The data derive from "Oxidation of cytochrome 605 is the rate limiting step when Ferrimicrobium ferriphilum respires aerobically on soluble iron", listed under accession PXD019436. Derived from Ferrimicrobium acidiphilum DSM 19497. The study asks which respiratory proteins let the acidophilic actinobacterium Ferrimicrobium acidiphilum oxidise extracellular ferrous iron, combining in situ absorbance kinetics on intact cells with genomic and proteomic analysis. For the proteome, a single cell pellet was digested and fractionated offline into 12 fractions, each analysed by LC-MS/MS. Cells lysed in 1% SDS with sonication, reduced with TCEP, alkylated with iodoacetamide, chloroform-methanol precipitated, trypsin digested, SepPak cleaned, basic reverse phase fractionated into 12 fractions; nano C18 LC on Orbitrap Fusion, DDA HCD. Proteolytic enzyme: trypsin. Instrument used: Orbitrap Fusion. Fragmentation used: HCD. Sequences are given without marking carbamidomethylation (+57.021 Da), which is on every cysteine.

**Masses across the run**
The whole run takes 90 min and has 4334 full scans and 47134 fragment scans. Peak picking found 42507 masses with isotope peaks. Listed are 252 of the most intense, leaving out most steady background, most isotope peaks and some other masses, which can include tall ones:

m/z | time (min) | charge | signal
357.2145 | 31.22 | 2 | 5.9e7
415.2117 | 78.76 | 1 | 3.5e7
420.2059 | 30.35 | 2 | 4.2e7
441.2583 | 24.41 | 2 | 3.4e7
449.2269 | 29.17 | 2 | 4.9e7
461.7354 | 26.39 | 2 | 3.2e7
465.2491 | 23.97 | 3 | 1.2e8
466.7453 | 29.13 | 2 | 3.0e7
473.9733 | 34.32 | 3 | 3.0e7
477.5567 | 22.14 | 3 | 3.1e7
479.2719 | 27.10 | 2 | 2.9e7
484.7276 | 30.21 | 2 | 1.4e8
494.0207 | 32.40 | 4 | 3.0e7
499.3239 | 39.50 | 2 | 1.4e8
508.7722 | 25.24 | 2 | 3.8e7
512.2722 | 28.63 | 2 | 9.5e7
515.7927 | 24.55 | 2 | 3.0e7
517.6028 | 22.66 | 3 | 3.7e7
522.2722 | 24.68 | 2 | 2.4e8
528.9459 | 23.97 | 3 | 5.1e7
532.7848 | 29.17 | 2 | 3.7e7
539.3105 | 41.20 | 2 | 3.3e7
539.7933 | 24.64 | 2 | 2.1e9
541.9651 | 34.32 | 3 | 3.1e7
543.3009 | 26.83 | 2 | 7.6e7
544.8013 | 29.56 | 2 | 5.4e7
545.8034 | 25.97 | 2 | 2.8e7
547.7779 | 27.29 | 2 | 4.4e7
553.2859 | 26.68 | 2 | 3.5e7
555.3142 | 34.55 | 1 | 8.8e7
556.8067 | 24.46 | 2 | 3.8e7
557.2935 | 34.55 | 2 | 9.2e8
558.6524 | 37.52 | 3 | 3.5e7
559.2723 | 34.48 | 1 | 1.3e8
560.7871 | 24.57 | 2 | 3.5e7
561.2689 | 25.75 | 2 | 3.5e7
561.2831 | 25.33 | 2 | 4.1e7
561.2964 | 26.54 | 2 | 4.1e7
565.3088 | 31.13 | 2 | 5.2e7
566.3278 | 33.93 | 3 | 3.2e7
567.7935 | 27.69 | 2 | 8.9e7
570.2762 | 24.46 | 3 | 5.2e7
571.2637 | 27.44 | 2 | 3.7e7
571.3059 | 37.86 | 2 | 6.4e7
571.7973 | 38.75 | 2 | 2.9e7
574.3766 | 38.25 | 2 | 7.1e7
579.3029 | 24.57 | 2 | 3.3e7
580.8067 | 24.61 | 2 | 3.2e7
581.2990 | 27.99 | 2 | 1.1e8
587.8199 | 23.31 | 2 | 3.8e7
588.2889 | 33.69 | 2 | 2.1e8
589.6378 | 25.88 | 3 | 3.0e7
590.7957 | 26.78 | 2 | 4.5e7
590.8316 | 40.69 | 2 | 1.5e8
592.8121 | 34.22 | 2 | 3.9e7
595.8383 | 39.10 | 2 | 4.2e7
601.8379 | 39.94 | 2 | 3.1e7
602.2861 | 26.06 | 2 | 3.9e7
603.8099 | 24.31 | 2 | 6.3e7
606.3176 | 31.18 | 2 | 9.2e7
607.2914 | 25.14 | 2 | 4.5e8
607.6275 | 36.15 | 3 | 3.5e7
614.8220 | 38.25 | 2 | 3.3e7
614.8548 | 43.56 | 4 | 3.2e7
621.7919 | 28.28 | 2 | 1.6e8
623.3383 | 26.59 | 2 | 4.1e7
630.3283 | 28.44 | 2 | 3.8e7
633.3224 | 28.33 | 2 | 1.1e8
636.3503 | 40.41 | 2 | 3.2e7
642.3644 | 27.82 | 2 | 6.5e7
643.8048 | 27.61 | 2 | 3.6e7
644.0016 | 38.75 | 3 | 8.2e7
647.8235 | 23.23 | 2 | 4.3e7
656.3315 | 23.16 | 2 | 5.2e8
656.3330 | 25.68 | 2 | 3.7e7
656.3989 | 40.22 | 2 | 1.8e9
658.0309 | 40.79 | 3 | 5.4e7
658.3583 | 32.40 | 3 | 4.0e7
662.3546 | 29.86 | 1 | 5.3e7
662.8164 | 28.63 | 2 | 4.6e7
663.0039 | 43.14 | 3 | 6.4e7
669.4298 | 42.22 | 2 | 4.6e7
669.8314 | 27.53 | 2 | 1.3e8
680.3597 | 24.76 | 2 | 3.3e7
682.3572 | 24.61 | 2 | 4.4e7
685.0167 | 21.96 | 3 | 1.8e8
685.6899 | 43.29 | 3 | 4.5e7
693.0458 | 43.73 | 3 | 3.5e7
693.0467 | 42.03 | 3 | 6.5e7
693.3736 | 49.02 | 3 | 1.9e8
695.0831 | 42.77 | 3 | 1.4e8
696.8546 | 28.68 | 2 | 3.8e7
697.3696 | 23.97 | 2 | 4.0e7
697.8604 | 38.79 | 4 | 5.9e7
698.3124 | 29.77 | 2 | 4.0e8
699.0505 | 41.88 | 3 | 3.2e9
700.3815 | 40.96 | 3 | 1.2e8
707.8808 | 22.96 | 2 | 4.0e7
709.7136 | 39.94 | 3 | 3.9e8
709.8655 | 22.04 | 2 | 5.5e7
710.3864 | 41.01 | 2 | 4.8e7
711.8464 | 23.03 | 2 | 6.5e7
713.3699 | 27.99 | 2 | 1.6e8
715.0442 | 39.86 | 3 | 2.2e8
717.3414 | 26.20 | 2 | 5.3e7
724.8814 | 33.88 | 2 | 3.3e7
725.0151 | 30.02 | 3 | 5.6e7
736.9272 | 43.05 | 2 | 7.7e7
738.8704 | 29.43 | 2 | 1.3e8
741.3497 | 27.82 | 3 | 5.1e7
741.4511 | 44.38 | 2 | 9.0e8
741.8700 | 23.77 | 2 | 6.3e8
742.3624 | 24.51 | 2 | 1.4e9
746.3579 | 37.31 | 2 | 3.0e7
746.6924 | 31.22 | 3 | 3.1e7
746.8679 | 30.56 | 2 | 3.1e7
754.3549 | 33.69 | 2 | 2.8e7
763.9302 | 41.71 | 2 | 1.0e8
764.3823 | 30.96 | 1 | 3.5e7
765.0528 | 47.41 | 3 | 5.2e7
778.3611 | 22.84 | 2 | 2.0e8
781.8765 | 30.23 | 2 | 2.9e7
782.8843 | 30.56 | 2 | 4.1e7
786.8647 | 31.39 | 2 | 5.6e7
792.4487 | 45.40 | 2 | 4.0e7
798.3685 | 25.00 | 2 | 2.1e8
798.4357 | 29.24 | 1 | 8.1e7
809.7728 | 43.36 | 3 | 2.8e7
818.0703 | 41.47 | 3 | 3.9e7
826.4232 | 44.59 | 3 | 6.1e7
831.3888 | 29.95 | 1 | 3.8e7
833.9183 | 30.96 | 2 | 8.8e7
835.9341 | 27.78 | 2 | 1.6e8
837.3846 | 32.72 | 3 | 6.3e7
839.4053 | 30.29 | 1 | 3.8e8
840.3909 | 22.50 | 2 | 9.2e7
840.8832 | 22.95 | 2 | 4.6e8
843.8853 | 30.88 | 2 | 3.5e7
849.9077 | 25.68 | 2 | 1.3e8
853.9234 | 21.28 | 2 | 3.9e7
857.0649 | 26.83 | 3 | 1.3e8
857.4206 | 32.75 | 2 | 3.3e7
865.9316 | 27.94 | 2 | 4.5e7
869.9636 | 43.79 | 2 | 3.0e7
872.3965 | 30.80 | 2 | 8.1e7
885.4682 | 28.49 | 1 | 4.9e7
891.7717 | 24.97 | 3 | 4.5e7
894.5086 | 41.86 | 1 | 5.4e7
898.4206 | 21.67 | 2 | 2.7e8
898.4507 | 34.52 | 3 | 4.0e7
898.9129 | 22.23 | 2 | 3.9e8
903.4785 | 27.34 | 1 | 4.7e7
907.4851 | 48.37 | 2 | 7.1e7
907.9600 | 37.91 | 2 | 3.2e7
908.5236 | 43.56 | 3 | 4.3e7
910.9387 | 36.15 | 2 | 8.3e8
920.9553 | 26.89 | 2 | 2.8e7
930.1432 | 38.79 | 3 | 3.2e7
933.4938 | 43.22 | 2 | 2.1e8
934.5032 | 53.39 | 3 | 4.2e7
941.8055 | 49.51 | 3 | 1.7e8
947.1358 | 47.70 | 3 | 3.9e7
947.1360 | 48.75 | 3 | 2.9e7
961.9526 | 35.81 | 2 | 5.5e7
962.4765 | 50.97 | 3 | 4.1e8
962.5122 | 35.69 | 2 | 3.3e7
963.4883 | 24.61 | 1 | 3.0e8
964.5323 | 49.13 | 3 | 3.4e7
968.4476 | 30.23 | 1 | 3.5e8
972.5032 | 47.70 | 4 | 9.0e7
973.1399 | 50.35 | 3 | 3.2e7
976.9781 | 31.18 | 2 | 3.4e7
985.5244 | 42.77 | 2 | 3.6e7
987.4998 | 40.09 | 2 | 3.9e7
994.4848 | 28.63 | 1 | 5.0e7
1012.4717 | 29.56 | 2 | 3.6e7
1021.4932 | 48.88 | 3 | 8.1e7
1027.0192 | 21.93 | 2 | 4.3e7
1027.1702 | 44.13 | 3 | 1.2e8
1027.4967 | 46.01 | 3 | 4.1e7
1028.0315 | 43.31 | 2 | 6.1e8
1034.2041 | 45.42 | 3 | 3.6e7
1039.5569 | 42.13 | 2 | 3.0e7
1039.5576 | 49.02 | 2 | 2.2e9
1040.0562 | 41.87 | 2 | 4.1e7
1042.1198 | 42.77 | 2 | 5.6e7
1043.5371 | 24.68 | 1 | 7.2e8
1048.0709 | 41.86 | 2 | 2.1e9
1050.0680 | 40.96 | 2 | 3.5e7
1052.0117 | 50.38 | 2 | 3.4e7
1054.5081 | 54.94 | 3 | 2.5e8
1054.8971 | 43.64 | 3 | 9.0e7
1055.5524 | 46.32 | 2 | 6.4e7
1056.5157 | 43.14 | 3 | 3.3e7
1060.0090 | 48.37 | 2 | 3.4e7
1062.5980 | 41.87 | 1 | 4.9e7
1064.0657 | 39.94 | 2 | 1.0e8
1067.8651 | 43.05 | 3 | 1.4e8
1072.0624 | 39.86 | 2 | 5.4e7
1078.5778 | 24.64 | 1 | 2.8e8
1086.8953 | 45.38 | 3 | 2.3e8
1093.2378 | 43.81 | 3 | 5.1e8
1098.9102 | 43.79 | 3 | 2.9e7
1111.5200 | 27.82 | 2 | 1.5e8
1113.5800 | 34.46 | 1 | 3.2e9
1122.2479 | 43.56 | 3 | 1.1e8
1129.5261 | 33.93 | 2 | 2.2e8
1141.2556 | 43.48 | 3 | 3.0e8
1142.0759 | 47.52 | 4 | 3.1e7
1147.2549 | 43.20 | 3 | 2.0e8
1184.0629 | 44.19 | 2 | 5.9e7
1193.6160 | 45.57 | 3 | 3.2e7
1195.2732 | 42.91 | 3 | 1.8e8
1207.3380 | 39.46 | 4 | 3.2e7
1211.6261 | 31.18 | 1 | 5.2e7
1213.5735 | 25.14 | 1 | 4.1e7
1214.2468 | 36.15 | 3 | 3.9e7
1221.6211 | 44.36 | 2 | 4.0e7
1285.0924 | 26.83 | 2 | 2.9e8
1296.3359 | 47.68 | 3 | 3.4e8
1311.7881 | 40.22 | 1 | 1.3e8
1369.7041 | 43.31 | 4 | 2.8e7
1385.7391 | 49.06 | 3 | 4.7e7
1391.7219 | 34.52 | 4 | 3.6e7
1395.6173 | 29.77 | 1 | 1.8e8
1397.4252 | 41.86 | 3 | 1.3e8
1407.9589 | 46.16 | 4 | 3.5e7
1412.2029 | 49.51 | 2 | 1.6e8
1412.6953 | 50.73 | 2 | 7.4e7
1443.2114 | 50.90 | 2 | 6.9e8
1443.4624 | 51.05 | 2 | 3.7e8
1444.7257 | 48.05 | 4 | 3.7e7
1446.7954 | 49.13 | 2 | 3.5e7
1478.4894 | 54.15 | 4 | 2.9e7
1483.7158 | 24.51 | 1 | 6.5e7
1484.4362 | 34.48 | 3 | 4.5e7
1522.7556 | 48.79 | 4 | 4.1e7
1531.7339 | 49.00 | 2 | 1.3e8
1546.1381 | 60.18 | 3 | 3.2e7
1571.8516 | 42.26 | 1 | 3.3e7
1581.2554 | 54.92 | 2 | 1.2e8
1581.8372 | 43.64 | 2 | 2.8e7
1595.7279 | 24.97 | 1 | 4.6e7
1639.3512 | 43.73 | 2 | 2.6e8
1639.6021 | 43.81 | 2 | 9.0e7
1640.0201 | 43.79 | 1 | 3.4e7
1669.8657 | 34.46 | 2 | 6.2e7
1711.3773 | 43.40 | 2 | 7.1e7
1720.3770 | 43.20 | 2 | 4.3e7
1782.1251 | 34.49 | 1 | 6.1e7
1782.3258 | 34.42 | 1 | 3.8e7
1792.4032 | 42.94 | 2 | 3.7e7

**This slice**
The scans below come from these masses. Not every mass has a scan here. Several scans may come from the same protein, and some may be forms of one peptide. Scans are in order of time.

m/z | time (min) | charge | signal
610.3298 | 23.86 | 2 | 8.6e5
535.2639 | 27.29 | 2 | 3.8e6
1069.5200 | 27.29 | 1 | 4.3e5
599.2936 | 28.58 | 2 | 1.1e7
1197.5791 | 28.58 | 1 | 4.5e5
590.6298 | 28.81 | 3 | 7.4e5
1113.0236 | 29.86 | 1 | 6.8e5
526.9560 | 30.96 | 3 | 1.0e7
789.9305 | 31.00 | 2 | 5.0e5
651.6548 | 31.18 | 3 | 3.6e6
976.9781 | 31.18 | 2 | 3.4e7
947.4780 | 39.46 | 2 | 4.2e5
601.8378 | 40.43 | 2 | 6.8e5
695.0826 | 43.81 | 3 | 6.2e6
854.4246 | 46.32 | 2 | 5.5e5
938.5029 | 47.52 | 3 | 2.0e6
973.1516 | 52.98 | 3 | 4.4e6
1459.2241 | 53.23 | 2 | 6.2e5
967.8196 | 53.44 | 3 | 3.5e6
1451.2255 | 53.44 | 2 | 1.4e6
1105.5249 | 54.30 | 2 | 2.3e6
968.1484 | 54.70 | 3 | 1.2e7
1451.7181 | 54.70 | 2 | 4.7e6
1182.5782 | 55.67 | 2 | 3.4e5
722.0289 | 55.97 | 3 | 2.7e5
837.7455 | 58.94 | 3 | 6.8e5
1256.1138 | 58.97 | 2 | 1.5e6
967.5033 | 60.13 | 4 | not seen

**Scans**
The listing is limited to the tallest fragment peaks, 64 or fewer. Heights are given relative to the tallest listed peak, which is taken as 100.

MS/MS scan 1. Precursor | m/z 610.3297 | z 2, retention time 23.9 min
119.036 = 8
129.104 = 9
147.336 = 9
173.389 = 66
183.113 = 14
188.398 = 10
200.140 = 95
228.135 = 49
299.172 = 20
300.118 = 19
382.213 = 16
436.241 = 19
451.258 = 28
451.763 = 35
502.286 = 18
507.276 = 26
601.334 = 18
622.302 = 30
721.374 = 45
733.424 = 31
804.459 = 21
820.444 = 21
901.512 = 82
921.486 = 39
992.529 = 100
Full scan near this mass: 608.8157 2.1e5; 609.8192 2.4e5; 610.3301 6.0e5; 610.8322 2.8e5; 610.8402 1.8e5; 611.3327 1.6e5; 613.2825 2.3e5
Potential peptides:
1) NIATVVN[+0.9840]ATSTK (0.99)
Fragment annotation:
| m/z | ion |
|---|---|
| 129.104 | y1-H2O |
| 200.140 | a2 |
| 228.135 | b2 |
| 299.172 | b3 |
| 382.213 | b4-H2O |
| 436.241 | y4 |
| 507.276 | y5 |
| 622.302 | y6 |
| 721.374 | y7 |
| 820.444 | y8 |
| 921.486 | y9 |
| 992.529 | y10 |

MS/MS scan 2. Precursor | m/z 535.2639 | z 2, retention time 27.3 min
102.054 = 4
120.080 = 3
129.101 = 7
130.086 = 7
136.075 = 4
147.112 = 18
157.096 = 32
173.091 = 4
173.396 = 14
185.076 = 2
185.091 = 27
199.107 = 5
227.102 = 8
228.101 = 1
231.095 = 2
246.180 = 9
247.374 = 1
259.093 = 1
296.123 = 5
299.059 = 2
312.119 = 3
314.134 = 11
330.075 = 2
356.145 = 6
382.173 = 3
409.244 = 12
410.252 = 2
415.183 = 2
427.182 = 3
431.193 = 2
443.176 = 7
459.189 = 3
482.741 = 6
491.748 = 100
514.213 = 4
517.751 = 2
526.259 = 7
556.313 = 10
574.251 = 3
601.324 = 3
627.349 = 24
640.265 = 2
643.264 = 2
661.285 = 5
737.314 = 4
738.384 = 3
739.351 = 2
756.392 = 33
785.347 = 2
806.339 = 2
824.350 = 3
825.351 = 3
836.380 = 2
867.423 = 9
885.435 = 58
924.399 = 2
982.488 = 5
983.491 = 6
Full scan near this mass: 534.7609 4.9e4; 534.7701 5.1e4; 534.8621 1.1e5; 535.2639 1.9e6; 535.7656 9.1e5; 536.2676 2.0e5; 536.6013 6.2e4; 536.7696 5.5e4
Potential peptides:
1) SPEEAFYVK (0.99)
Fragment annotation:
| m/z | ion |
|---|---|
| 102.054 | E immonium |
| 120.080 | F immonium |
| 129.101 | y1-H2O |
| 130.086 | y1-NH3 |
| 136.075 | Y immonium |
| 147.112 | y1 |
| 157.096 | a2 |
| 185.091 | b2 |
| 199.107 | int(PE-CO) |
| 227.102 | int(PE) |
| 246.180 | y2 |
| 259.093 | int(EE) |
| 296.123 | b3-H2O |
| 314.134 | b3 |
| 356.145 | int(PEE) |
| 382.173 | int(AFY) |
| 409.244 | y3 |
| 415.183 | a4 |
| 427.182 | int(PEEA) |
| 443.176 | b4 |
| 482.741 | y8-H2O++ |
| 491.748 | y8++ |
| 514.213 | b5 |
| 526.259 | prec-H2O++ |
| 556.313 | y4 |
| 574.251 | int(PEEAF) |
| 627.349 | y5 |
| 643.264 | b6-H2O |
| 661.285 | b6 |
| 737.314 | int(PEEAFY) |
| 738.384 | y6-H2O |
| 756.392 | y6 |
| 806.339 | b7-H2O |
| 824.350 | b7 |
| 867.423 | y7-H2O |
| 885.435 | y7 |
| 982.488 | y8 |

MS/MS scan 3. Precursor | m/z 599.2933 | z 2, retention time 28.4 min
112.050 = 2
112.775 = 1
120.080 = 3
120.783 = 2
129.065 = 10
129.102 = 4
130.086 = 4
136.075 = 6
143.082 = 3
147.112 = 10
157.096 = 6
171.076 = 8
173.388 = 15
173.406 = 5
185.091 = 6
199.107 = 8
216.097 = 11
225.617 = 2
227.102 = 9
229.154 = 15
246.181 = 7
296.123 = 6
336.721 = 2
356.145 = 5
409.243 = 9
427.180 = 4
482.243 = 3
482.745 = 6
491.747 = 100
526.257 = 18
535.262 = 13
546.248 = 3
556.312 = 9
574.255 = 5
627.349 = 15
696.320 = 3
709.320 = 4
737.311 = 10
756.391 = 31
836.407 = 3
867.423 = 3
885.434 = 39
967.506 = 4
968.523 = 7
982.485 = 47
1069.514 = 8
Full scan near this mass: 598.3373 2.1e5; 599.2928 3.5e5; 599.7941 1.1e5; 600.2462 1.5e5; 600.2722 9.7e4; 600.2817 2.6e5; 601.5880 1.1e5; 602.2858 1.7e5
Against scan 2, the neutral mass is about 128.06 Da heavier. Shared peaks include that scan's y2, y3, y4, y5, y6, y7, y8 and y8++.
Potential peptides:
1) GASPEEAFYVK (0.99)
Fragment annotation:
| m/z | ion |
|---|---|
| 120.080 | F immonium |
| 129.065 | b2 |
| 129.102 | y1-H2O |
| 130.086 | y1-NH3 |
| 136.075 | Y immonium |
| 147.112 | y1 |
| 157.096 | int(SP-CO) |
| 185.091 | int(SP) |
| 199.107 | int(PE-CO) |
| 216.097 | b3 |
| 227.102 | int(PE) |
| 229.154 | y2-NH3 |
| 246.181 | y2 |
| 356.145 | int(PEE) |
| 409.243 | y3 |
| 427.180 | int(PEEA) |
| 482.745 | y8-H2O++ |
| 491.747 | y8++ |
| 526.257 | y9-H2O++ |
| 535.262 | y9++ |
| 556.312 | y4 |
| 627.349 | y5 |
| 737.311 | int(PEEAFY) |
| 756.391 | y6 |
| 867.423 | y7-H2O |
| 885.434 | y7 |
| 982.485 | y8 |
| 1069.514 | y9 |

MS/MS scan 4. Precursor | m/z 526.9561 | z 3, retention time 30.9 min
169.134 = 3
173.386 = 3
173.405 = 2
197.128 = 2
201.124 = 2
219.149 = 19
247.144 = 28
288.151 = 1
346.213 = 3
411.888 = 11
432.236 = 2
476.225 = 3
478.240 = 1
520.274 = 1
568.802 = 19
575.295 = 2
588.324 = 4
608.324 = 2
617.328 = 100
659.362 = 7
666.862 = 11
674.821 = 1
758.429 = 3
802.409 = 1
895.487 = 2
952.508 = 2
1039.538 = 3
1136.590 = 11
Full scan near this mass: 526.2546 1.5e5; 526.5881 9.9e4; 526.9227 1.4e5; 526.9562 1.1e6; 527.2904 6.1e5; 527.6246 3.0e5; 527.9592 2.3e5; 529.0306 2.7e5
Potential peptides:
1) VFVPPSGHVAGVWAR (0.99)
Fragment annotation:
| m/z | ion |
|---|---|
| 169.134 | int(VP-CO) |
| 197.128 | int(VP) |
| 219.149 | a2 |
| 247.144 | b2 |
| 346.213 | b3 |
| 411.888 | y12+++ |
| 432.236 | y3 |
| 476.225 | int(PPSGH) |
| 478.240 | int(PSGHV) |
| 520.274 | y10++ |
| 568.802 | y11++ |
| 575.295 | int(PPSGHV) |
| 588.324 | y5 |
| 608.324 | y12-H2O++ |
| 617.328 | y12++ |
| 659.362 | y6 |
| 666.862 | y13++ |
| 758.429 | y7 |
| 895.487 | y8 |
| 952.508 | y9 |
| 1039.538 | y10 |
| 1136.590 | y11 |

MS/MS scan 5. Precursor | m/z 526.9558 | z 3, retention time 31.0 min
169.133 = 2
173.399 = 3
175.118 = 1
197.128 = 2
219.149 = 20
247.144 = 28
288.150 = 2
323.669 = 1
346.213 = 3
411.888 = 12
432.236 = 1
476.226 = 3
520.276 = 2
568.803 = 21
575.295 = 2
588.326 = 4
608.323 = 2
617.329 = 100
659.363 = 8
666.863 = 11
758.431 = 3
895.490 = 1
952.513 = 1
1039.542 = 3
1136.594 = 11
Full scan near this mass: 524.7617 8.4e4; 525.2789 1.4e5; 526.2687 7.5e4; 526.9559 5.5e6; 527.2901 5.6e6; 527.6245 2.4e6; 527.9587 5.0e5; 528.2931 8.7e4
The same precursor as scan 4 and at about the same time. Recurring here: scan 4's y9, y10, y10++, y11, y11++, y12++, y12+++ and y13++.
Potential peptides:
1) VFVPPSGHVAGVWAR (0.99)
Fragment annotation:
| m/z | ion |
|---|---|
| 169.133 | int(VP-CO) |
| 175.118 | y1 |
| 197.128 | int(VP) |
| 219.149 | a2 |
| 247.144 | b2 |
| 346.213 | b3 |
| 411.888 | y12+++ |
| 432.236 | y3 |
| 476.226 | int(PPSGH) |
| 520.276 | y10++ |
| 568.803 | y11++ |
| 575.295 | int(PPSGHV) |
| 588.326 | y5 |
| 608.323 | y12-H2O++ |
| 617.329 | y12++ |
| 659.363 | y6 |
| 666.863 | y13++ |
| 758.431 | y7 |
| 895.490 | y8 |
| 952.513 | y9 |
| 1039.542 | y10 |
| 1136.594 | y11 |

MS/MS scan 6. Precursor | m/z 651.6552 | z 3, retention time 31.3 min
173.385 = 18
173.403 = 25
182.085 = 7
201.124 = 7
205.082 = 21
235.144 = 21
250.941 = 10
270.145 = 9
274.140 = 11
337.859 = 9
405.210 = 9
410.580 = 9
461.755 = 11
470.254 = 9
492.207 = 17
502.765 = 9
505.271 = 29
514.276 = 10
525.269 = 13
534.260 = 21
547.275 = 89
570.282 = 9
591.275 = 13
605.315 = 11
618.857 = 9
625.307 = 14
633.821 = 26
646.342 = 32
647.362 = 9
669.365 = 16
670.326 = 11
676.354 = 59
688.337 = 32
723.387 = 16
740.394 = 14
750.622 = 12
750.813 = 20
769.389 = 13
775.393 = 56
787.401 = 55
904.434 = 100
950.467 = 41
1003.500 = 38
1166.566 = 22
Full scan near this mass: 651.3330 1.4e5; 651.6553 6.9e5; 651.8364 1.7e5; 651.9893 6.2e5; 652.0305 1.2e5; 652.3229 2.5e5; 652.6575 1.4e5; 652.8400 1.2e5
Potential peptides:
1) PTYTAPGVYVEEVPSSQ[+0.9840]K (0.85)
2) another sequence or form (0.15)
Fragment annotation:
| m/z | ion |
|---|---|
| 270.145 | int(TAP) |
| 274.140 | y5++ |
| 534.260 | b5 |
| 547.275 | y5 |
| 646.342 | y6 |
| 670.326 | b7-H2O |
| 688.337 | b7 |
| 769.389 | b8-H2O |
| 775.393 | y7 |
| 787.401 | b8 |
| 904.434 | y8 |
| 950.467 | b9 |
| 1003.500 | y9 |
| 1166.566 | y10 |

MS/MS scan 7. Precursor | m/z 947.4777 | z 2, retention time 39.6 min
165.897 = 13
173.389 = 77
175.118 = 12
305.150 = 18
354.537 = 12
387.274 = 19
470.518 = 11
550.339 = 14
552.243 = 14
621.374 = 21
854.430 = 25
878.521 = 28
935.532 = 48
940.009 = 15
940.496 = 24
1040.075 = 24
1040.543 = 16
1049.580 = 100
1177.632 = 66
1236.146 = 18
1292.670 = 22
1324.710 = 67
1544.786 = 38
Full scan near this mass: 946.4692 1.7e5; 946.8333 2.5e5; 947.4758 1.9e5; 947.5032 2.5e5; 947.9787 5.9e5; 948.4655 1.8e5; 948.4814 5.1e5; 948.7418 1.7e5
Potential peptides:
1) SVYGYFQNGGSIAYIVR (0.99)
Fragment annotation:
| m/z | ion |
|---|---|
| 175.118 | y1 |
| 387.274 | y3 |
| 550.339 | y4 |
| 552.243 | b5-H2O |
| 621.374 | y5 |
| 854.430 | y15++ |
| 878.521 | y8 |
| 935.532 | y9 |
| 1049.580 | y10 |
| 1177.632 | y11 |
| 1324.710 | y12 |
| 1544.786 | y14 |

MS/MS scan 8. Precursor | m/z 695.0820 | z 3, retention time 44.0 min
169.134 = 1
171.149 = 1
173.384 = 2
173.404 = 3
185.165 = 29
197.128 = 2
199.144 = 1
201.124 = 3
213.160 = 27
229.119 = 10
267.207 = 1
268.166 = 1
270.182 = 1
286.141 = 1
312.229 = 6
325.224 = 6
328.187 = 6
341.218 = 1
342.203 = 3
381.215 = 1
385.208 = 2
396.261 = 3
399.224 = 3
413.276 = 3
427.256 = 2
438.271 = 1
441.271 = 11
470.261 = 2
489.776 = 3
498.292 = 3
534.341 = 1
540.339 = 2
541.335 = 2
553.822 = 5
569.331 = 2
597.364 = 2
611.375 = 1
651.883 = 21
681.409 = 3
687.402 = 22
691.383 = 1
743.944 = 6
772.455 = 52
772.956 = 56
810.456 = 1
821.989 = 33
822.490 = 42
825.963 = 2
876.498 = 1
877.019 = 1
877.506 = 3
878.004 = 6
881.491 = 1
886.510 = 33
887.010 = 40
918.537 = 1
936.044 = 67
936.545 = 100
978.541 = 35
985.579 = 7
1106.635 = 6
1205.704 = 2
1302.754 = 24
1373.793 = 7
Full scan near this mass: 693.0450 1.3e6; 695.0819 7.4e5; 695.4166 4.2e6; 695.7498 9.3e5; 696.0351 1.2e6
Potential peptides:
1) LVVEVGIAPVKPAEFVIFR (0.99)
Fragment annotation:
| m/z | ion |
|---|---|
| 169.134 | int(PV-CO) |
| 171.149 | int(VV-CO) |
| 185.165 | a2 |
| 197.128 | int(PV) |
| 199.144 | int(VV) |
| 201.124 | int(VE-CO) |
| 213.160 | b2 |
| 229.119 | int(VE) |
| 268.166 | int(APV) |
| 270.182 | int(VGI) |
| 286.141 | int(EVG) |
| 312.229 | b3 |
| 325.224 | int(PVK) |
| 328.187 | int(VVE) |
| 341.218 | int(VGIA) |
| 385.208 | int(VEVG) |
| 396.261 | int(APVK) |
| 399.224 | int(EVGI) |
| 413.276 | a4 |
| 427.256 | int(VVEV) |
| 441.271 | b4 |
| 489.776 | y8++ |
| 534.341 | y4 |
| 540.339 | b5 |
| 553.822 | y9++ |
| 597.364 | b6 |
| 651.883 | y11++ |
| 681.409 | y5 |
| 687.402 | y12++ |
| 743.944 | y13++ |
| 772.455 | y14++ |
| 772.956 | y14++ 13C |
| 810.456 | y6 |
| 821.989 | y15++ |
| 822.490 | y15++ 13C |
| 877.506 | y16-H2O++ |
| 878.004 | y16-NH3++ |
| 881.491 | y7 |
| 886.510 | y16++ |
| 887.010 | y16++ 13C |
| 936.044 | y17++ |
| 936.545 | y17++ 13C |
| 978.541 | y8 |
| 985.579 | y18++ |
| 1106.635 | y9 |
| 1205.704 | y10 |
| 1302.754 | y11 |
| 1373.793 | y12 |

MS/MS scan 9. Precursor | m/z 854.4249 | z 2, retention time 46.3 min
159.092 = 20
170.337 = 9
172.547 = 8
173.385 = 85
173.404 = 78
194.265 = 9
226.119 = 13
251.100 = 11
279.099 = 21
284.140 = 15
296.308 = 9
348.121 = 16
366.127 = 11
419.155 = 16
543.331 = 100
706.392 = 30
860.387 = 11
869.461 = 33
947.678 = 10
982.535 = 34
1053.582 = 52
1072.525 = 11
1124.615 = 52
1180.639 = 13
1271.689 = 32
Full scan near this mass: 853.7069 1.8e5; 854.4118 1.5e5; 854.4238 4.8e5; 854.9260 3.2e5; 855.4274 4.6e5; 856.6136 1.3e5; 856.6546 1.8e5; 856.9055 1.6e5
Potential peptides:
1) YDSAFAALYYPWIK (0.99)
Fragment annotation:
| m/z | ion |
|---|---|
| 159.092 | W immonium |
| 251.100 | a2 |
| 279.099 | b2 |
| 284.140 | int(PW) |
| 348.121 | b3-H2O |
| 366.127 | b3 |
| 419.155 | b4-H2O |
| 543.331 | y4 |
| 706.392 | y5 |
| 869.461 | y6 |
| 982.535 | y7 |
| 1053.582 | y8 |
| 1124.615 | y9 |
| 1271.689 | y10 |

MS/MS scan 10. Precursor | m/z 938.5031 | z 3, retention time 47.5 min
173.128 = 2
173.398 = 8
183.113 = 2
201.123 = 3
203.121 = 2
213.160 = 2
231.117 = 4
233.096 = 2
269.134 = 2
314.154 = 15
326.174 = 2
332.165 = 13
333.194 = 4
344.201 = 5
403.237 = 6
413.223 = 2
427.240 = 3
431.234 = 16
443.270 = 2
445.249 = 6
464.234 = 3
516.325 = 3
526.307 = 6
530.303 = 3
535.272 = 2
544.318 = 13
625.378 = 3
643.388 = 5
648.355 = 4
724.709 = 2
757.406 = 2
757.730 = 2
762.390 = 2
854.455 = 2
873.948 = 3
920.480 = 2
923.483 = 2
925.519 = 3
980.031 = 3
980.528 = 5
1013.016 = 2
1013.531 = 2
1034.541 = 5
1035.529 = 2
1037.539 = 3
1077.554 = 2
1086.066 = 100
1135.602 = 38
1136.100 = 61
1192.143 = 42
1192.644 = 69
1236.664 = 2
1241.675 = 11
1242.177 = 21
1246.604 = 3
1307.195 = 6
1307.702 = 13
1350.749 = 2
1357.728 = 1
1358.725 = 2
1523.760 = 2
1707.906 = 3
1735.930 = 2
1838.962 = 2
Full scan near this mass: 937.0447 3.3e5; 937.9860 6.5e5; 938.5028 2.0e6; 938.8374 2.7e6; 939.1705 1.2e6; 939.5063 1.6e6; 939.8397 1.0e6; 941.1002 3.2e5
Potential peptides:
1) VTMVIVPDLVTAATRPDGTIDLAMWK (0.99)
Fragment annotation:
| m/z | ion |
|---|---|
| 173.128 | a2 |
| 183.113 | b2-H2O |
| 201.123 | b2 |
| 203.121 | int(MV-CO) |
| 213.160 | int(VI) |
| 231.117 | int(MV) |
| 233.096 | int(TM) |
| 314.154 | b3-H2O |
| 326.174 | int(PDL) |
| 332.165 | b3 |
| 333.194 | y2 |
| 344.201 | int(MVI) |
| 403.237 | a4 |
| 413.223 | b4-H2O |
| 431.234 | b4 |
| 443.270 | int(MVIV) |
| 445.249 | int(TMVI) |
| 464.234 | y3 |
| 516.325 | a5 |
| 526.307 | b5-H2O |
| 535.272 | y4 |
| 544.318 | b5 |
| 625.378 | b6-H2O |
| 643.388 | b6 |
| 648.355 | y5 |
| 873.948 | y16++ |
| 923.483 | y17++ |
| 980.031 | y18++ |
| 980.528 | y18++ 13C |
| 1034.541 | y9 |
| 1037.539 | y19++ |
| 1077.554 | y20-NH3++ |
| 1086.066 | y20++ |
| 1135.602 | y21++ |
| 1136.100 | y21++ 13C |
| 1192.143 | y22++ |
| 1192.644 | y22++ 13C |
| 1241.675 | y23++ |
| 1242.177 | y23++ 13C |
| 1307.195 | y24++ |
| 1307.702 | y24++ 13C |
| 1357.728 | y25++ |

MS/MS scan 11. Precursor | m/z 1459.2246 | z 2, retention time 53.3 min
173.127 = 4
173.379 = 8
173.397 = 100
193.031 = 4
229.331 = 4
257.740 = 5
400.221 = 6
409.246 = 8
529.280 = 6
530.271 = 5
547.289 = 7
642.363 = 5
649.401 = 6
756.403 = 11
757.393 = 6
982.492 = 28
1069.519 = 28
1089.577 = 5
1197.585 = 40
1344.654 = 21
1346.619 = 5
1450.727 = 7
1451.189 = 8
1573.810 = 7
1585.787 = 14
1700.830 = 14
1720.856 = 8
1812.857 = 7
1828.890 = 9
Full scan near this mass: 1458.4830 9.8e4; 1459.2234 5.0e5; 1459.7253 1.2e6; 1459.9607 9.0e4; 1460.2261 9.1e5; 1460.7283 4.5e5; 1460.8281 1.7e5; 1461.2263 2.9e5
Potential peptides:
1) TLNAFLGGLW[+15.9949]QDGALFGASPEEAFYVK (0.40)
2) another sequence or form (0.60)
Fragment annotation:
| m/z | ion |
|---|---|
| 400.221 | b4 |
| 409.246 | y3 |
| 529.280 | b5-H2O |
| 547.289 | b5 |
| 642.363 | b6-H2O |
| 756.403 | y6 |
| 757.393 | b8-NH3 |
| 982.492 | y8 |
| 1069.519 | y9 |
| 1089.577 | b10 |
| 1197.585 | y11 |
| 1344.654 | y12 |
| 1450.727 | prec-NH3++ |
| 1573.810 | b15 |
| 1585.787 | y15 |
| 1700.830 | y16 |
| 1828.890 | y17 |

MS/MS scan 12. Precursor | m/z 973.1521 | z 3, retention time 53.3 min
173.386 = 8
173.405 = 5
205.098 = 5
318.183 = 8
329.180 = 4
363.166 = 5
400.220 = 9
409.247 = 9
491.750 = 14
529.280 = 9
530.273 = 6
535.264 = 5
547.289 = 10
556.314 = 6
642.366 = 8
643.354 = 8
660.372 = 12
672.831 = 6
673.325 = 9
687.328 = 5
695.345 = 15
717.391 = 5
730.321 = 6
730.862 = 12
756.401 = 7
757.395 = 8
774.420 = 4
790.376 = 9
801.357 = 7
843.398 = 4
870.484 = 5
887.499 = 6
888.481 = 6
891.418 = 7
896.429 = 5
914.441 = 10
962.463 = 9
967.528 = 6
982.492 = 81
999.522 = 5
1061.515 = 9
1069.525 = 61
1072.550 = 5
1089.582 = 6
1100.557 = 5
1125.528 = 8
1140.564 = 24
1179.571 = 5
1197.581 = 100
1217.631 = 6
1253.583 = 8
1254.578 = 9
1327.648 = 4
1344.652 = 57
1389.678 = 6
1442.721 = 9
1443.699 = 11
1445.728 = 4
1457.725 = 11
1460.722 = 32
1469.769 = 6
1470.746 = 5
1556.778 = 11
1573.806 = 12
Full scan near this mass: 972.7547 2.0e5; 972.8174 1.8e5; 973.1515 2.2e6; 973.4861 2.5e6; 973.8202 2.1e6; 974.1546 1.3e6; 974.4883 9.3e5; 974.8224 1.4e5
Compared with scan 3, the neutral mass is about 1719.86 Da heavier. Recurring here: scan 3's y3, y4, y6, y8, y8++, y9 and y9++.
Potential peptides:
1) TLNAFLGGLW[+15.9949]QDGALFGASPEEAFYVK (0.90)
Fragment annotation:
| m/z | ion |
|---|---|
| 205.098 | int(FG) |
| 318.183 | int(FLG) |
| 329.180 | b3 |
| 363.166 | int(FGAS) |
| 400.220 | b4 |
| 409.247 | y3 |
| 491.750 | y8++ |
| 529.280 | b5-H2O |
| 535.264 | y9++ |
| 547.289 | b5 |
| 556.314 | y4 |
| 642.366 | b6-H2O |
| 643.354 | b6-NH3 |
| 660.372 | b6 |
| 672.831 | y12++ |
| 717.391 | b7 |
| 756.401 | y6 |
| 757.395 | b8-NH3 |
| 774.420 | b8 |
| 870.484 | b9-NH3 |
| 887.499 | b9 |
| 982.492 | y8 |
| 1069.525 | y9 |
| 1072.550 | b10-NH3 |
| 1089.582 | b10 |
| 1140.564 | y10 |
| 1179.571 | y11-H2O |
| 1197.581 | y11 |
| 1217.631 | b11 |
| 1344.652 | y12 |
| 1389.678 | b13 |
| 1442.721 | b14-H2O |
| 1443.699 | b14-NH3 |
| 1457.725 | y13 |
| 1460.722 | b14 |
| 1556.778 | b15-NH3 |
| 1573.806 | b15 |

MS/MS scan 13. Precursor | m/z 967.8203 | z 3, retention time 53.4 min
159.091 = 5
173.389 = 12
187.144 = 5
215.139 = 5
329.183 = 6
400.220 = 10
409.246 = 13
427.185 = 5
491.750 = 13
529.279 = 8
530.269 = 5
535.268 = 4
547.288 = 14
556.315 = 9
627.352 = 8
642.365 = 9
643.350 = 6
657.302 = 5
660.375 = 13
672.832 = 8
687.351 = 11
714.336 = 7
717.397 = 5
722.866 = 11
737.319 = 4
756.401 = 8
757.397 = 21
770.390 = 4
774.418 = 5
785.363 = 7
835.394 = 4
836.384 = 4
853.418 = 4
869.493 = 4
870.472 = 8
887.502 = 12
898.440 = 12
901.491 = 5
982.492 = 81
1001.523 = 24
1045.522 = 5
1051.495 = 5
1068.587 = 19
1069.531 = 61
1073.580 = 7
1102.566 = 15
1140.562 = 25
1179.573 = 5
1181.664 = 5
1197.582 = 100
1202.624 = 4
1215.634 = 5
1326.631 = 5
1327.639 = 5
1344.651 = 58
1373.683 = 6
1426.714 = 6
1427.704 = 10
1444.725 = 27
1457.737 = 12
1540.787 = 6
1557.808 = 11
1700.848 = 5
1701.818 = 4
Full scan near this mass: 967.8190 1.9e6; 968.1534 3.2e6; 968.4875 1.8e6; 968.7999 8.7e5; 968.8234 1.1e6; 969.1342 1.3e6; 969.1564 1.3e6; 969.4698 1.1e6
Against scan 12, the neutral mass is about 16.00 Da lighter. Recurring here: that scan's y8++, y9, y9++, y10, y11, y12, y12++ and y13. Moved by the same mass: that scan's b10 to 1073.580, b13 to 1373.683, b14 to 1444.725, b15 to 1557.808.
Potential peptides:
1) TLNAFLGGLWQDGALFGASPEEAFYVK (0.99)
Fragment annotation:
| m/z | ion |
|---|---|
| 159.091 | W immonium |
| 187.144 | a2 |
| 215.139 | b2 |
| 329.183 | b3 |
| 400.220 | b4 |
| 409.246 | y3 |
| 427.185 | int(PEEA) |
| 491.750 | y8++ |
| 529.279 | b5-H2O |
| 535.268 | y9++ |
| 547.288 | b5 |
| 556.315 | y4 |
| 627.352 | y5 |
| 642.365 | b6-H2O |
| 643.350 | b6-NH3 |
| 660.375 | b6 |
| 672.832 | y12++ |
| 717.397 | b7 |
| 737.319 | int(PEEAFY) |
| 756.401 | y6 |
| 757.397 | b8-NH3 |
| 774.418 | b8 |
| 869.493 | b9-H2O |
| 870.472 | b9-NH3 |
| 887.502 | b9 |
| 982.492 | y8 |
| 1069.531 | y9 |
| 1073.580 | b10 |
| 1140.562 | y10 |
| 1179.573 | y11-H2O |
| 1197.582 | y11 |
| 1326.631 | y12-H2O |
| 1327.639 | y12-H2O 13C |
| 1344.651 | y12 |
| 1373.683 | b13 |
| 1426.714 | b14-H2O |
| 1427.704 | b14-NH3 |
| 1444.725 | b14 |
| 1457.737 | y13 |
| 1540.787 | b15-NH3 |
| 1557.808 | b15 |

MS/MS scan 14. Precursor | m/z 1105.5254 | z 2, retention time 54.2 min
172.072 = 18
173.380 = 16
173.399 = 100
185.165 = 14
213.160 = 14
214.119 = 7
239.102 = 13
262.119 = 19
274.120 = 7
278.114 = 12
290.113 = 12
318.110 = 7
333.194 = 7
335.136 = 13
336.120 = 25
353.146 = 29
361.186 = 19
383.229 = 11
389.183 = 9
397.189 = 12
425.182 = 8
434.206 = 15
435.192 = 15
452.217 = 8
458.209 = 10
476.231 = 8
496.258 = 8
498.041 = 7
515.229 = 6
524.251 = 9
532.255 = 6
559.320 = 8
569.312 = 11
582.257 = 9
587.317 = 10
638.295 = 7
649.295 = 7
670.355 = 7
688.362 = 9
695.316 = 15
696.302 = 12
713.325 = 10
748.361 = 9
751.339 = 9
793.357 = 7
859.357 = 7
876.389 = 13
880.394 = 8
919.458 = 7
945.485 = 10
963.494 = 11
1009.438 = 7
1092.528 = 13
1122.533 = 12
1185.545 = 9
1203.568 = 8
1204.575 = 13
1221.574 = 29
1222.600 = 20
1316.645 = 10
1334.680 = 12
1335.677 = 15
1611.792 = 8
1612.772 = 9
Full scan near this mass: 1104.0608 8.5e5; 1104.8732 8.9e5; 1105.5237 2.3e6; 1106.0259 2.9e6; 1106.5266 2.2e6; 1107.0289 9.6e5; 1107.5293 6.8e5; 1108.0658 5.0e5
Potential peptides:
1) LVTSWTQFEELYGGFVNGY (0.99)
Fragment annotation:
| m/z | ion |
|---|---|
| 172.072 | int(NG) |
| 185.165 | a2 |
| 213.160 | b2 |
| 214.119 | int(VN) |
| 239.102 | y2 |
| 262.119 | int(GGF) |
| 274.120 | int(SW) |
| 278.114 | int(YGG) |
| 335.136 | y3-H2O |
| 336.120 | y3-NH3 |
| 353.146 | y3 |
| 361.186 | int(FVN) |
| 383.229 | b4-H2O |
| 425.182 | int(YGGF) |
| 434.206 | y4-H2O |
| 435.192 | y4-NH3 |
| 452.217 | y4 |
| 559.320 | a5 |
| 569.312 | b5-H2O |
| 582.257 | y5-NH3 |
| 587.317 | b5 |
| 670.355 | b6-H2O |
| 688.362 | b6 |
| 696.302 | y7-NH3 |
| 713.325 | y7 |
| 859.357 | y8-NH3 |
| 876.389 | y8 |
| 945.485 | b8-H2O |
| 963.494 | b8 |
| 1092.528 | b9 |
| 1203.568 | b10-H2O |
| 1204.575 | b10-NH3 |
| 1221.574 | b10 |
| 1316.645 | b11-H2O |
| 1334.680 | b11 |
| 1335.677 | b11 13C |
| 1611.792 | b14 |

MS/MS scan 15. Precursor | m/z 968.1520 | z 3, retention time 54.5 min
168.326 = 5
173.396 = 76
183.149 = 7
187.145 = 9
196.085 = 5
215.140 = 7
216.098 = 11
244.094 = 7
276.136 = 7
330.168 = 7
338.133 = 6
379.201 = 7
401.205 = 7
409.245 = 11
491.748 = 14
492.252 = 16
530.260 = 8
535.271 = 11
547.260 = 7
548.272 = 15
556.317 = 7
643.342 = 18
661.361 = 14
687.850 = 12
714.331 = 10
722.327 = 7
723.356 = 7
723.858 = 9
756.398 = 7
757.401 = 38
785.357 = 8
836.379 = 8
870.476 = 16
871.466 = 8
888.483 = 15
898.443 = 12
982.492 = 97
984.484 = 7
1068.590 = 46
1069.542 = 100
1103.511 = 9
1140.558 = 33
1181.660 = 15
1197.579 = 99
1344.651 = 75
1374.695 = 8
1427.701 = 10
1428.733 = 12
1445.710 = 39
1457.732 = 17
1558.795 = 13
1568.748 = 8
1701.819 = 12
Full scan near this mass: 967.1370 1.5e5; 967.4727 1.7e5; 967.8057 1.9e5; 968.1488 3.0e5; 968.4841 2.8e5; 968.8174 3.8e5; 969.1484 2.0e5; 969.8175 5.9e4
Relative to scan 13, this peptide measures about 1.00 Da heavier. Recurring here: scan 13's y6, y8, y8++, y9++, y10, y11, y12 and y13. Shifted by that mass: scan 13's b4 to 401.205, b5 to 548.272, b6 to 661.361, b9 to 888.483, b14 to 1445.710.
Potential peptides:
1) TLN[+0.9840]AFLGGLWQDGALFGASPEEAFYVK (0.98)
Fragment annotation:
| m/z | ion |
|---|---|
| 187.145 | a2 |
| 215.140 | b2 |
| 216.098 | int(GAS) |
| 244.094 | int(QD) |
| 276.136 | int(FGA) |
| 330.168 | b3 |
| 401.205 | b4 |
| 409.245 | y3 |
| 491.748 | y8++ |
| 492.252 | y8++ 13C |
| 530.260 | b5-H2O |
| 535.271 | y9++ |
| 548.272 | b5 |
| 556.317 | y4 |
| 643.342 | b6-H2O |
| 661.361 | b6 |
| 756.398 | y6 |
| 757.401 | b8-H2O |
| 870.476 | b9-H2O |
| 871.466 | b9-NH3 |
| 888.483 | b9 |
| 982.492 | y8 |
| 1140.558 | y10 |
| 1197.579 | y11 |
| 1344.651 | y12 |
| 1427.701 | b14-H2O |
| 1445.710 | b14 |
| 1457.732 | y13 |
| 1558.795 | b15 |
| 1568.748 | y15-NH3 |

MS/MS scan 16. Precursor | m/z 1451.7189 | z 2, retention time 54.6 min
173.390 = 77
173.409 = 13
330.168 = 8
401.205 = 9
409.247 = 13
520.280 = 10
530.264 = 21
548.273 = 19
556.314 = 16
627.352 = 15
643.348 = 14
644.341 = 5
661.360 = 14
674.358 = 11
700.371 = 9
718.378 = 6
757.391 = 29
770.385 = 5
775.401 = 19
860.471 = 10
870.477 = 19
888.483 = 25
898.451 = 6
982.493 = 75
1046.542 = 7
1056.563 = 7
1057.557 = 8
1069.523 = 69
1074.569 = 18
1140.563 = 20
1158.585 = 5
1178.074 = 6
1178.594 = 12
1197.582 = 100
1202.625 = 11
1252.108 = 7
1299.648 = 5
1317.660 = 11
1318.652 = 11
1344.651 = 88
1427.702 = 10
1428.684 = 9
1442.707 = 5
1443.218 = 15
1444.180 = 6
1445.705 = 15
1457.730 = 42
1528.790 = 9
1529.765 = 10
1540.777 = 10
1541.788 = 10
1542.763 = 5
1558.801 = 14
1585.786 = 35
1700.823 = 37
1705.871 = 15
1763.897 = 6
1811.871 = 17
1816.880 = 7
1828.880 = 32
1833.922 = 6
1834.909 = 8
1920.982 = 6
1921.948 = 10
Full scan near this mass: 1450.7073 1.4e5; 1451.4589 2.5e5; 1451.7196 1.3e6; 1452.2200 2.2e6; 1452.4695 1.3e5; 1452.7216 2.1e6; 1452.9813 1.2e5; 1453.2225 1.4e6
Same neutral mass as scan 15, in a different charge state and at about the same time. Recurring here: that scan's b15, y3, y4, y8, y10, y11, y12 and y13.
Potential peptides:
1) TLN[+0.9840]AFLGGLWQDGALFGASPEEAFYVK (0.95)
Fragment annotation:
| m/z | ion |
|---|---|
| 330.168 | b3 |
| 401.205 | b4 |
| 409.247 | y3 |
| 520.280 | a5 |
| 530.264 | b5-H2O |
| 548.273 | b5 |
| 556.314 | y4 |
| 627.352 | y5 |
| 643.348 | b6-H2O |
| 661.360 | b6 |
| 700.371 | b7-H2O |
| 718.378 | b7 |
| 757.391 | b8-H2O |
| 775.401 | b8 |
| 870.477 | b9-H2O |
| 888.483 | b9 |
| 982.493 | y8 |
| 1056.563 | b10-H2O |
| 1057.557 | b10-H2O 13C |
| 1069.523 | y9 |
| 1074.569 | b10 |
| 1140.563 | y10 |
| 1197.582 | y11 |
| 1202.625 | b11 |
| 1299.648 | b12-H2O |
| 1317.660 | b12 |
| 1318.652 | b12 13C |
| 1344.651 | y12 |
| 1427.702 | b14-H2O |
| 1428.684 | b14-NH3 |
| 1442.707 | prec-H2O++ |
| 1443.218 | prec-NH3++ |
| 1445.705 | b14 |
| 1457.730 | y13 |
| 1540.777 | b15-H2O |
| 1541.788 | b15-H2O 13C |
| 1558.801 | b15 |
| 1585.786 | y15 |
| 1700.823 | y16 |
| 1705.871 | b16 |
| 1811.871 | y17-NH3 |
| 1828.880 | y17 |
| 1833.922 | b18 |

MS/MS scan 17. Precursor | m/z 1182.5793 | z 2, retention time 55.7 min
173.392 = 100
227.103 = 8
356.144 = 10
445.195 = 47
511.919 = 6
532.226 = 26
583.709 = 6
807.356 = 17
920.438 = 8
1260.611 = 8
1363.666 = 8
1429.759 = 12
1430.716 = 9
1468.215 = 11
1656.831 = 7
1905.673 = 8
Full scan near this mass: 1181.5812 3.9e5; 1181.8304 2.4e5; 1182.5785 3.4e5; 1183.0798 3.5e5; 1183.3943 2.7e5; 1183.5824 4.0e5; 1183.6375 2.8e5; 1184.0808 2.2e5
Compared with scan 13, the neutral mass is about 537.30 Da lighter. Moved by the same mass: that scan's y8 to 445.195 (y4 here), y9 to 532.226 (y5 here), y12 to 807.356 (y8 here), y13 to 920.438 (y9 here).
Potential peptides:
1) TLNAFLGGLWQDGALFGASPEEA (0.60)
2) another sequence or form (0.40)
Fragment annotation:
| m/z | ion |
|---|---|
| 356.144 | int(PEE) |
| 445.195 | y4 |
| 532.226 | y5 |
| 807.356 | y8 |
| 920.438 | y9 |

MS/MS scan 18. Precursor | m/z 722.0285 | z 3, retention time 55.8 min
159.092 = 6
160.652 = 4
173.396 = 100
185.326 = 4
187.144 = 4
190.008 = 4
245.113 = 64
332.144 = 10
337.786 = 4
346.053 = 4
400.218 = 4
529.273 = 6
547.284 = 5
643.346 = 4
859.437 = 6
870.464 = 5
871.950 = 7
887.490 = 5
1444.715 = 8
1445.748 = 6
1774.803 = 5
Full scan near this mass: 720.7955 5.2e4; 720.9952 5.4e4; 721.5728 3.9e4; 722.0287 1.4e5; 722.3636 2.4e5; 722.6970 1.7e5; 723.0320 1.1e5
Against scan 13, this peptide measures about 737.38 Da lighter. Recurring here: scan 13's b4, b5, b9 and b14. Moved by the same mass: scan 13's y8 to 245.113 (y2 here).
Potential peptides:
1) TLNAFLGGLWQDGALFGASPE (0.90)
Fragment annotation:
| m/z | ion |
|---|---|
| 159.092 | W immonium |
| 187.144 | a2 |
| 245.113 | y2 |
| 332.144 | y3 |
| 400.218 | b4 |
| 529.273 | b5-H2O |
| 547.284 | b5 |
| 643.346 | b6-NH3 |
| 870.464 | b9-NH3 |
| 887.490 | b9 |
| 1444.715 | b14 |

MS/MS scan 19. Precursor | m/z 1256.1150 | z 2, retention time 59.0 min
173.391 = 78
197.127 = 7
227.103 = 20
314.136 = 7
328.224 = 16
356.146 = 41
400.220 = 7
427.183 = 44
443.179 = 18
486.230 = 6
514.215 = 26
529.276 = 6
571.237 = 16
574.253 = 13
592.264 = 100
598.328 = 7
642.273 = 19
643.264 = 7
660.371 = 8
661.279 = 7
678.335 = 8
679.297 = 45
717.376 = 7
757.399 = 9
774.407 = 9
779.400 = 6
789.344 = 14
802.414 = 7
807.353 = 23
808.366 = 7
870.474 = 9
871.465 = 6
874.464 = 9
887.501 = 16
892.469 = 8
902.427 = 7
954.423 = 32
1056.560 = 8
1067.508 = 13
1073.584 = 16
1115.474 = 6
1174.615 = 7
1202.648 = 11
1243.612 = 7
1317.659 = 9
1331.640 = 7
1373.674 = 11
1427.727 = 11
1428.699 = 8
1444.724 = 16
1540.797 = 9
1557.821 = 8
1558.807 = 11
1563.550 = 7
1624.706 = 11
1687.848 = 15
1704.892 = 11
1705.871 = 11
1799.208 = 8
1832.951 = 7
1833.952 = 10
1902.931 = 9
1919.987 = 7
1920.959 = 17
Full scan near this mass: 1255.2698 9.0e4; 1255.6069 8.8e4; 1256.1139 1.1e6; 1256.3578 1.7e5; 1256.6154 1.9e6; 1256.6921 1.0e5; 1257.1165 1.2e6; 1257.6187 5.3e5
Compared with scan 18, this peptide measures about 347.15 Da heavier. Shared peaks include scan 18's b4, b9 and b14. Shifted by that mass: that scan's y2 to 592.264 (y5 here), y3 to 679.297 (y6 here).
Potential peptides:
1) TLNAFLGGLWQDGALFGASPEEAF (0.90)
Fragment annotation:
| m/z | ion |
|---|---|
| 197.127 | b2-H2O |
| 227.103 | int(PE) |
| 314.136 | int(SPE) |
| 356.146 | int(PEE) |
| 400.220 | b4 |
| 427.183 | int(PEEA) |
| 443.179 | int(SPEE) |
| 529.276 | b5-H2O |
| 574.253 | y5-H2O |
| 592.264 | y5 |
| 660.371 | b6 |
| 661.279 | y6-H2O |
| 679.297 | y6 |
| 757.399 | b8-NH3 |
| 774.407 | b8 |
| 789.344 | y8-H2O |
| 807.353 | y8 |
| 870.474 | b9-NH3 |
| 887.501 | b9 |
| 954.423 | y9 |
| 1056.560 | b10-NH3 |
| 1067.508 | y10 |
| 1073.584 | b10 |
| 1373.674 | b13 |
| 1444.724 | b14 |
| 1540.797 | b15-NH3 |
| 1557.821 | b15 |
| 1624.706 | y15 |
| 1687.848 | b16-NH3 |
| 1704.892 | b16 |
| 1832.951 | b18 |
| 1833.952 | b18 13C |
| 1902.931 | b19-NH3 |
| 1919.987 | b19 |

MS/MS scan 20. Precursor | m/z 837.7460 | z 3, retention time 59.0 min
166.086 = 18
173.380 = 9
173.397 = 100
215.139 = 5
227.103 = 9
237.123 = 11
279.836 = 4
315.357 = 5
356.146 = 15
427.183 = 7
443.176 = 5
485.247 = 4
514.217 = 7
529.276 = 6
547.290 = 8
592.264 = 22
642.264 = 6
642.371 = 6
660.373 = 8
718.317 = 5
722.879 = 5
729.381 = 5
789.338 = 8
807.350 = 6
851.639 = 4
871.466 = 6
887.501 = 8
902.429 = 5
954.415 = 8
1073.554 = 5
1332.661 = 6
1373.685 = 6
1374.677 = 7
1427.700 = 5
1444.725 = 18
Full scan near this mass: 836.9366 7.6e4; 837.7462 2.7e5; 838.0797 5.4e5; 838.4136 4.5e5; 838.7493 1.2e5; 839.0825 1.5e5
The same neutral mass as scan 19, at another charge and at about the same time. Shared peaks include scan 19's b6, b9, b13, b14, y5, y8 and y9.
Potential peptides:
1) TLNAFLGGLWQDGALFGASPEEAF (0.90)
Fragment annotation:
| m/z | ion |
|---|---|
| 166.086 | y1 |
| 215.139 | b2 |
| 237.123 | y2 |
| 356.146 | int(PEE) |
| 427.183 | int(PEEA) |
| 443.176 | int(SPEE) |
| 529.276 | b5-H2O |
| 547.290 | b5 |
| 592.264 | y5 |
| 642.371 | b6-H2O |
| 660.373 | b6 |
| 789.338 | y8-H2O |
| 807.350 | y8 |
| 887.501 | b9 |
| 954.415 | y9 |
| 1373.685 | b13 |
| 1374.677 | b13 13C |
| 1427.700 | b14-NH3 |
| 1444.725 | b14 |

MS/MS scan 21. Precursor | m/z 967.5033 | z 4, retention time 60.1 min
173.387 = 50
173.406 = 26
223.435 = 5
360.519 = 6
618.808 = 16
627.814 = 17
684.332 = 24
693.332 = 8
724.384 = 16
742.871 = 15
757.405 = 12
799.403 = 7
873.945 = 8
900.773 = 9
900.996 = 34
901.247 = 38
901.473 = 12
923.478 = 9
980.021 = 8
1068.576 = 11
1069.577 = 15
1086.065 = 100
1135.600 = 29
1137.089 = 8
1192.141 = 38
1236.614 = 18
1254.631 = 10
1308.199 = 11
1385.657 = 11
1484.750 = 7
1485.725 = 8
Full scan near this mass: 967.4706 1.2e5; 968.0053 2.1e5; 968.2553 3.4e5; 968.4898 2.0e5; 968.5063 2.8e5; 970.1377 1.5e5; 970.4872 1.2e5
Potential peptides:
1) TGIN[-17.0265]GLSIADEVTMVIVPDLVTAATRPDGTIDLAMWK (0.30)
2) another sequence or form (0.70)
Fragment annotation:
| m/z | ion |
|---|---|
| 724.384 | y20+++ |
| 757.405 | y21+++ |
| 873.945 | y16++ |
| 923.478 | y17++ |
| 980.021 | y18++ |
| 1086.065 | y20++ |
| 1135.600 | y21++ |
| 1192.141 | y22++ |
| 1236.614 | b13-H2O |
| 1254.631 | b13 |
| 1385.657 | b14 |
| 1484.750 | b15 |
| 1485.725 | y13-H2O |

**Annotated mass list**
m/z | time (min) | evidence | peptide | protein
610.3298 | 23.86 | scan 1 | NIATVVN[+0.9840]ATSTK | Phage tail sheath protein (A0A0D8FR14)
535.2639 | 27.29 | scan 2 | SPEEAFYVK | Phage tail sheath protein (A0A0D8FR14)
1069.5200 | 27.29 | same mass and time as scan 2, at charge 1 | SPEEAFYVK | Phage tail sheath protein (A0A0D8FR14)
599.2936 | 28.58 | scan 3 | GASPEEAFYVK | Phage tail sheath protein (A0A0D8FR14)
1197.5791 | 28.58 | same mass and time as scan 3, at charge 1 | GASPEEAFYVK | Phage tail sheath protein (A0A0D8FR14)
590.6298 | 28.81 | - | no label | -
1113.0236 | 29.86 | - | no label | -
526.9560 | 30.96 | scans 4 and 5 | VFVPPSGHVAGVWAR | Phage tail sheath protein (A0A0D8FR14)
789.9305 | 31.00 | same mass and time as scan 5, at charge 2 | VFVPPSGHVAGVWAR | Phage tail sheath protein (A0A0D8FR14)
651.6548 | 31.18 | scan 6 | PTYTAPGVYVEEVPSSQ[+0.9840]K | Phage tail sheath protein (A0A0D8FR14)
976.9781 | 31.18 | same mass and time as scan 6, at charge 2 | PTYTAPGVYVEEVPSSQ[+0.9840]K | Phage tail sheath protein (A0A0D8FR14)
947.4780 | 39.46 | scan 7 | SVYGYFQNGGSIAYIVR | Phage tail sheath protein (A0A0D8FR14)
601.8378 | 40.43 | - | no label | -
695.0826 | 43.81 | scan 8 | LVVEVGIAPVKPAEFVIFR | Phage tail sheath protein (A0A0D8FR14)
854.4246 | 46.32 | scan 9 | YDSAFAALYYPWIK | Phage tail sheath protein (A0A0D8FR14)
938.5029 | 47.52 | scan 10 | VTMVIVPDLVTAATRPDGTIDLAMWK | Phage tail sheath protein (A0A0D8FR14)
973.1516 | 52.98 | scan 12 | TLNAFLGGLW[+15.9949]QDGALFGASPEEAFYVK | Phage tail sheath protein (A0A0D8FR14)
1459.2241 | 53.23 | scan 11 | TLNAFLGGLW[+15.9949]QDGALFGASPEEAFYVK (only a guess) | Phage tail sheath protein (A0A0D8FR14), if the peptide is right
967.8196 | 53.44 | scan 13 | TLNAFLGGLWQDGALFGASPEEAFYVK | Phage tail sheath protein (A0A0D8FR14)
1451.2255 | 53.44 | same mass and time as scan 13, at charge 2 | TLNAFLGGLWQDGALFGASPEEAFYVK | Phage tail sheath protein (A0A0D8FR14)
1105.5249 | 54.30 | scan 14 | LVTSWTQFEELYGGFVNGY | Phage tail sheath protein (A0A0D8FR14)
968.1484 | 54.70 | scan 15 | TLN[+0.9840]AFLGGLWQDGALFGASPEEAFYVK | Phage tail sheath protein (A0A0D8FR14)
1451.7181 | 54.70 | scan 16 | TLN[+0.9840]AFLGGLWQDGALFGASPEEAFYVK | Phage tail sheath protein (A0A0D8FR14)
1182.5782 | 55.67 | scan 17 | TLNAFLGGLWQDGALFGASPEEA (uncertain) | Phage tail sheath protein (A0A0D8FR14), if the peptide is right
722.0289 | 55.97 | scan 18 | TLNAFLGGLWQDGALFGASPE | Phage tail sheath protein (A0A0D8FR14)
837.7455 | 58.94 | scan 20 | TLNAFLGGLWQDGALFGASPEEAF | Phage tail sheath protein (A0A0D8FR14)
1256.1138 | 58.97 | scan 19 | TLNAFLGGLWQDGALFGASPEEAF | Phage tail sheath protein (A0A0D8FR14)
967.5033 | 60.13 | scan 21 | TGIN[-17.0265]GLSIADEVTMVIVPDLVTAATRPDGTIDLAMWK (only a guess) | Phage tail sheath protein (A0A0D8FR14), if the peptide is right

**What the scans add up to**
- Scans 1, 2, 3, 4, 5, 6, 7, 8, 9, 10, 12, 13, 14, 15, 16, 18, 19 and 20: 13 peptides of Phage tail sheath protein (FEAC_28460, A0A0D8FR14). These scans cover residues 2-19, 53-71, 76-92, 171-182, 243-268, 309-322, 335-349, 452-478 and 494-512 of its 521 residues. Scans 11, 17 and 21 may belong here too.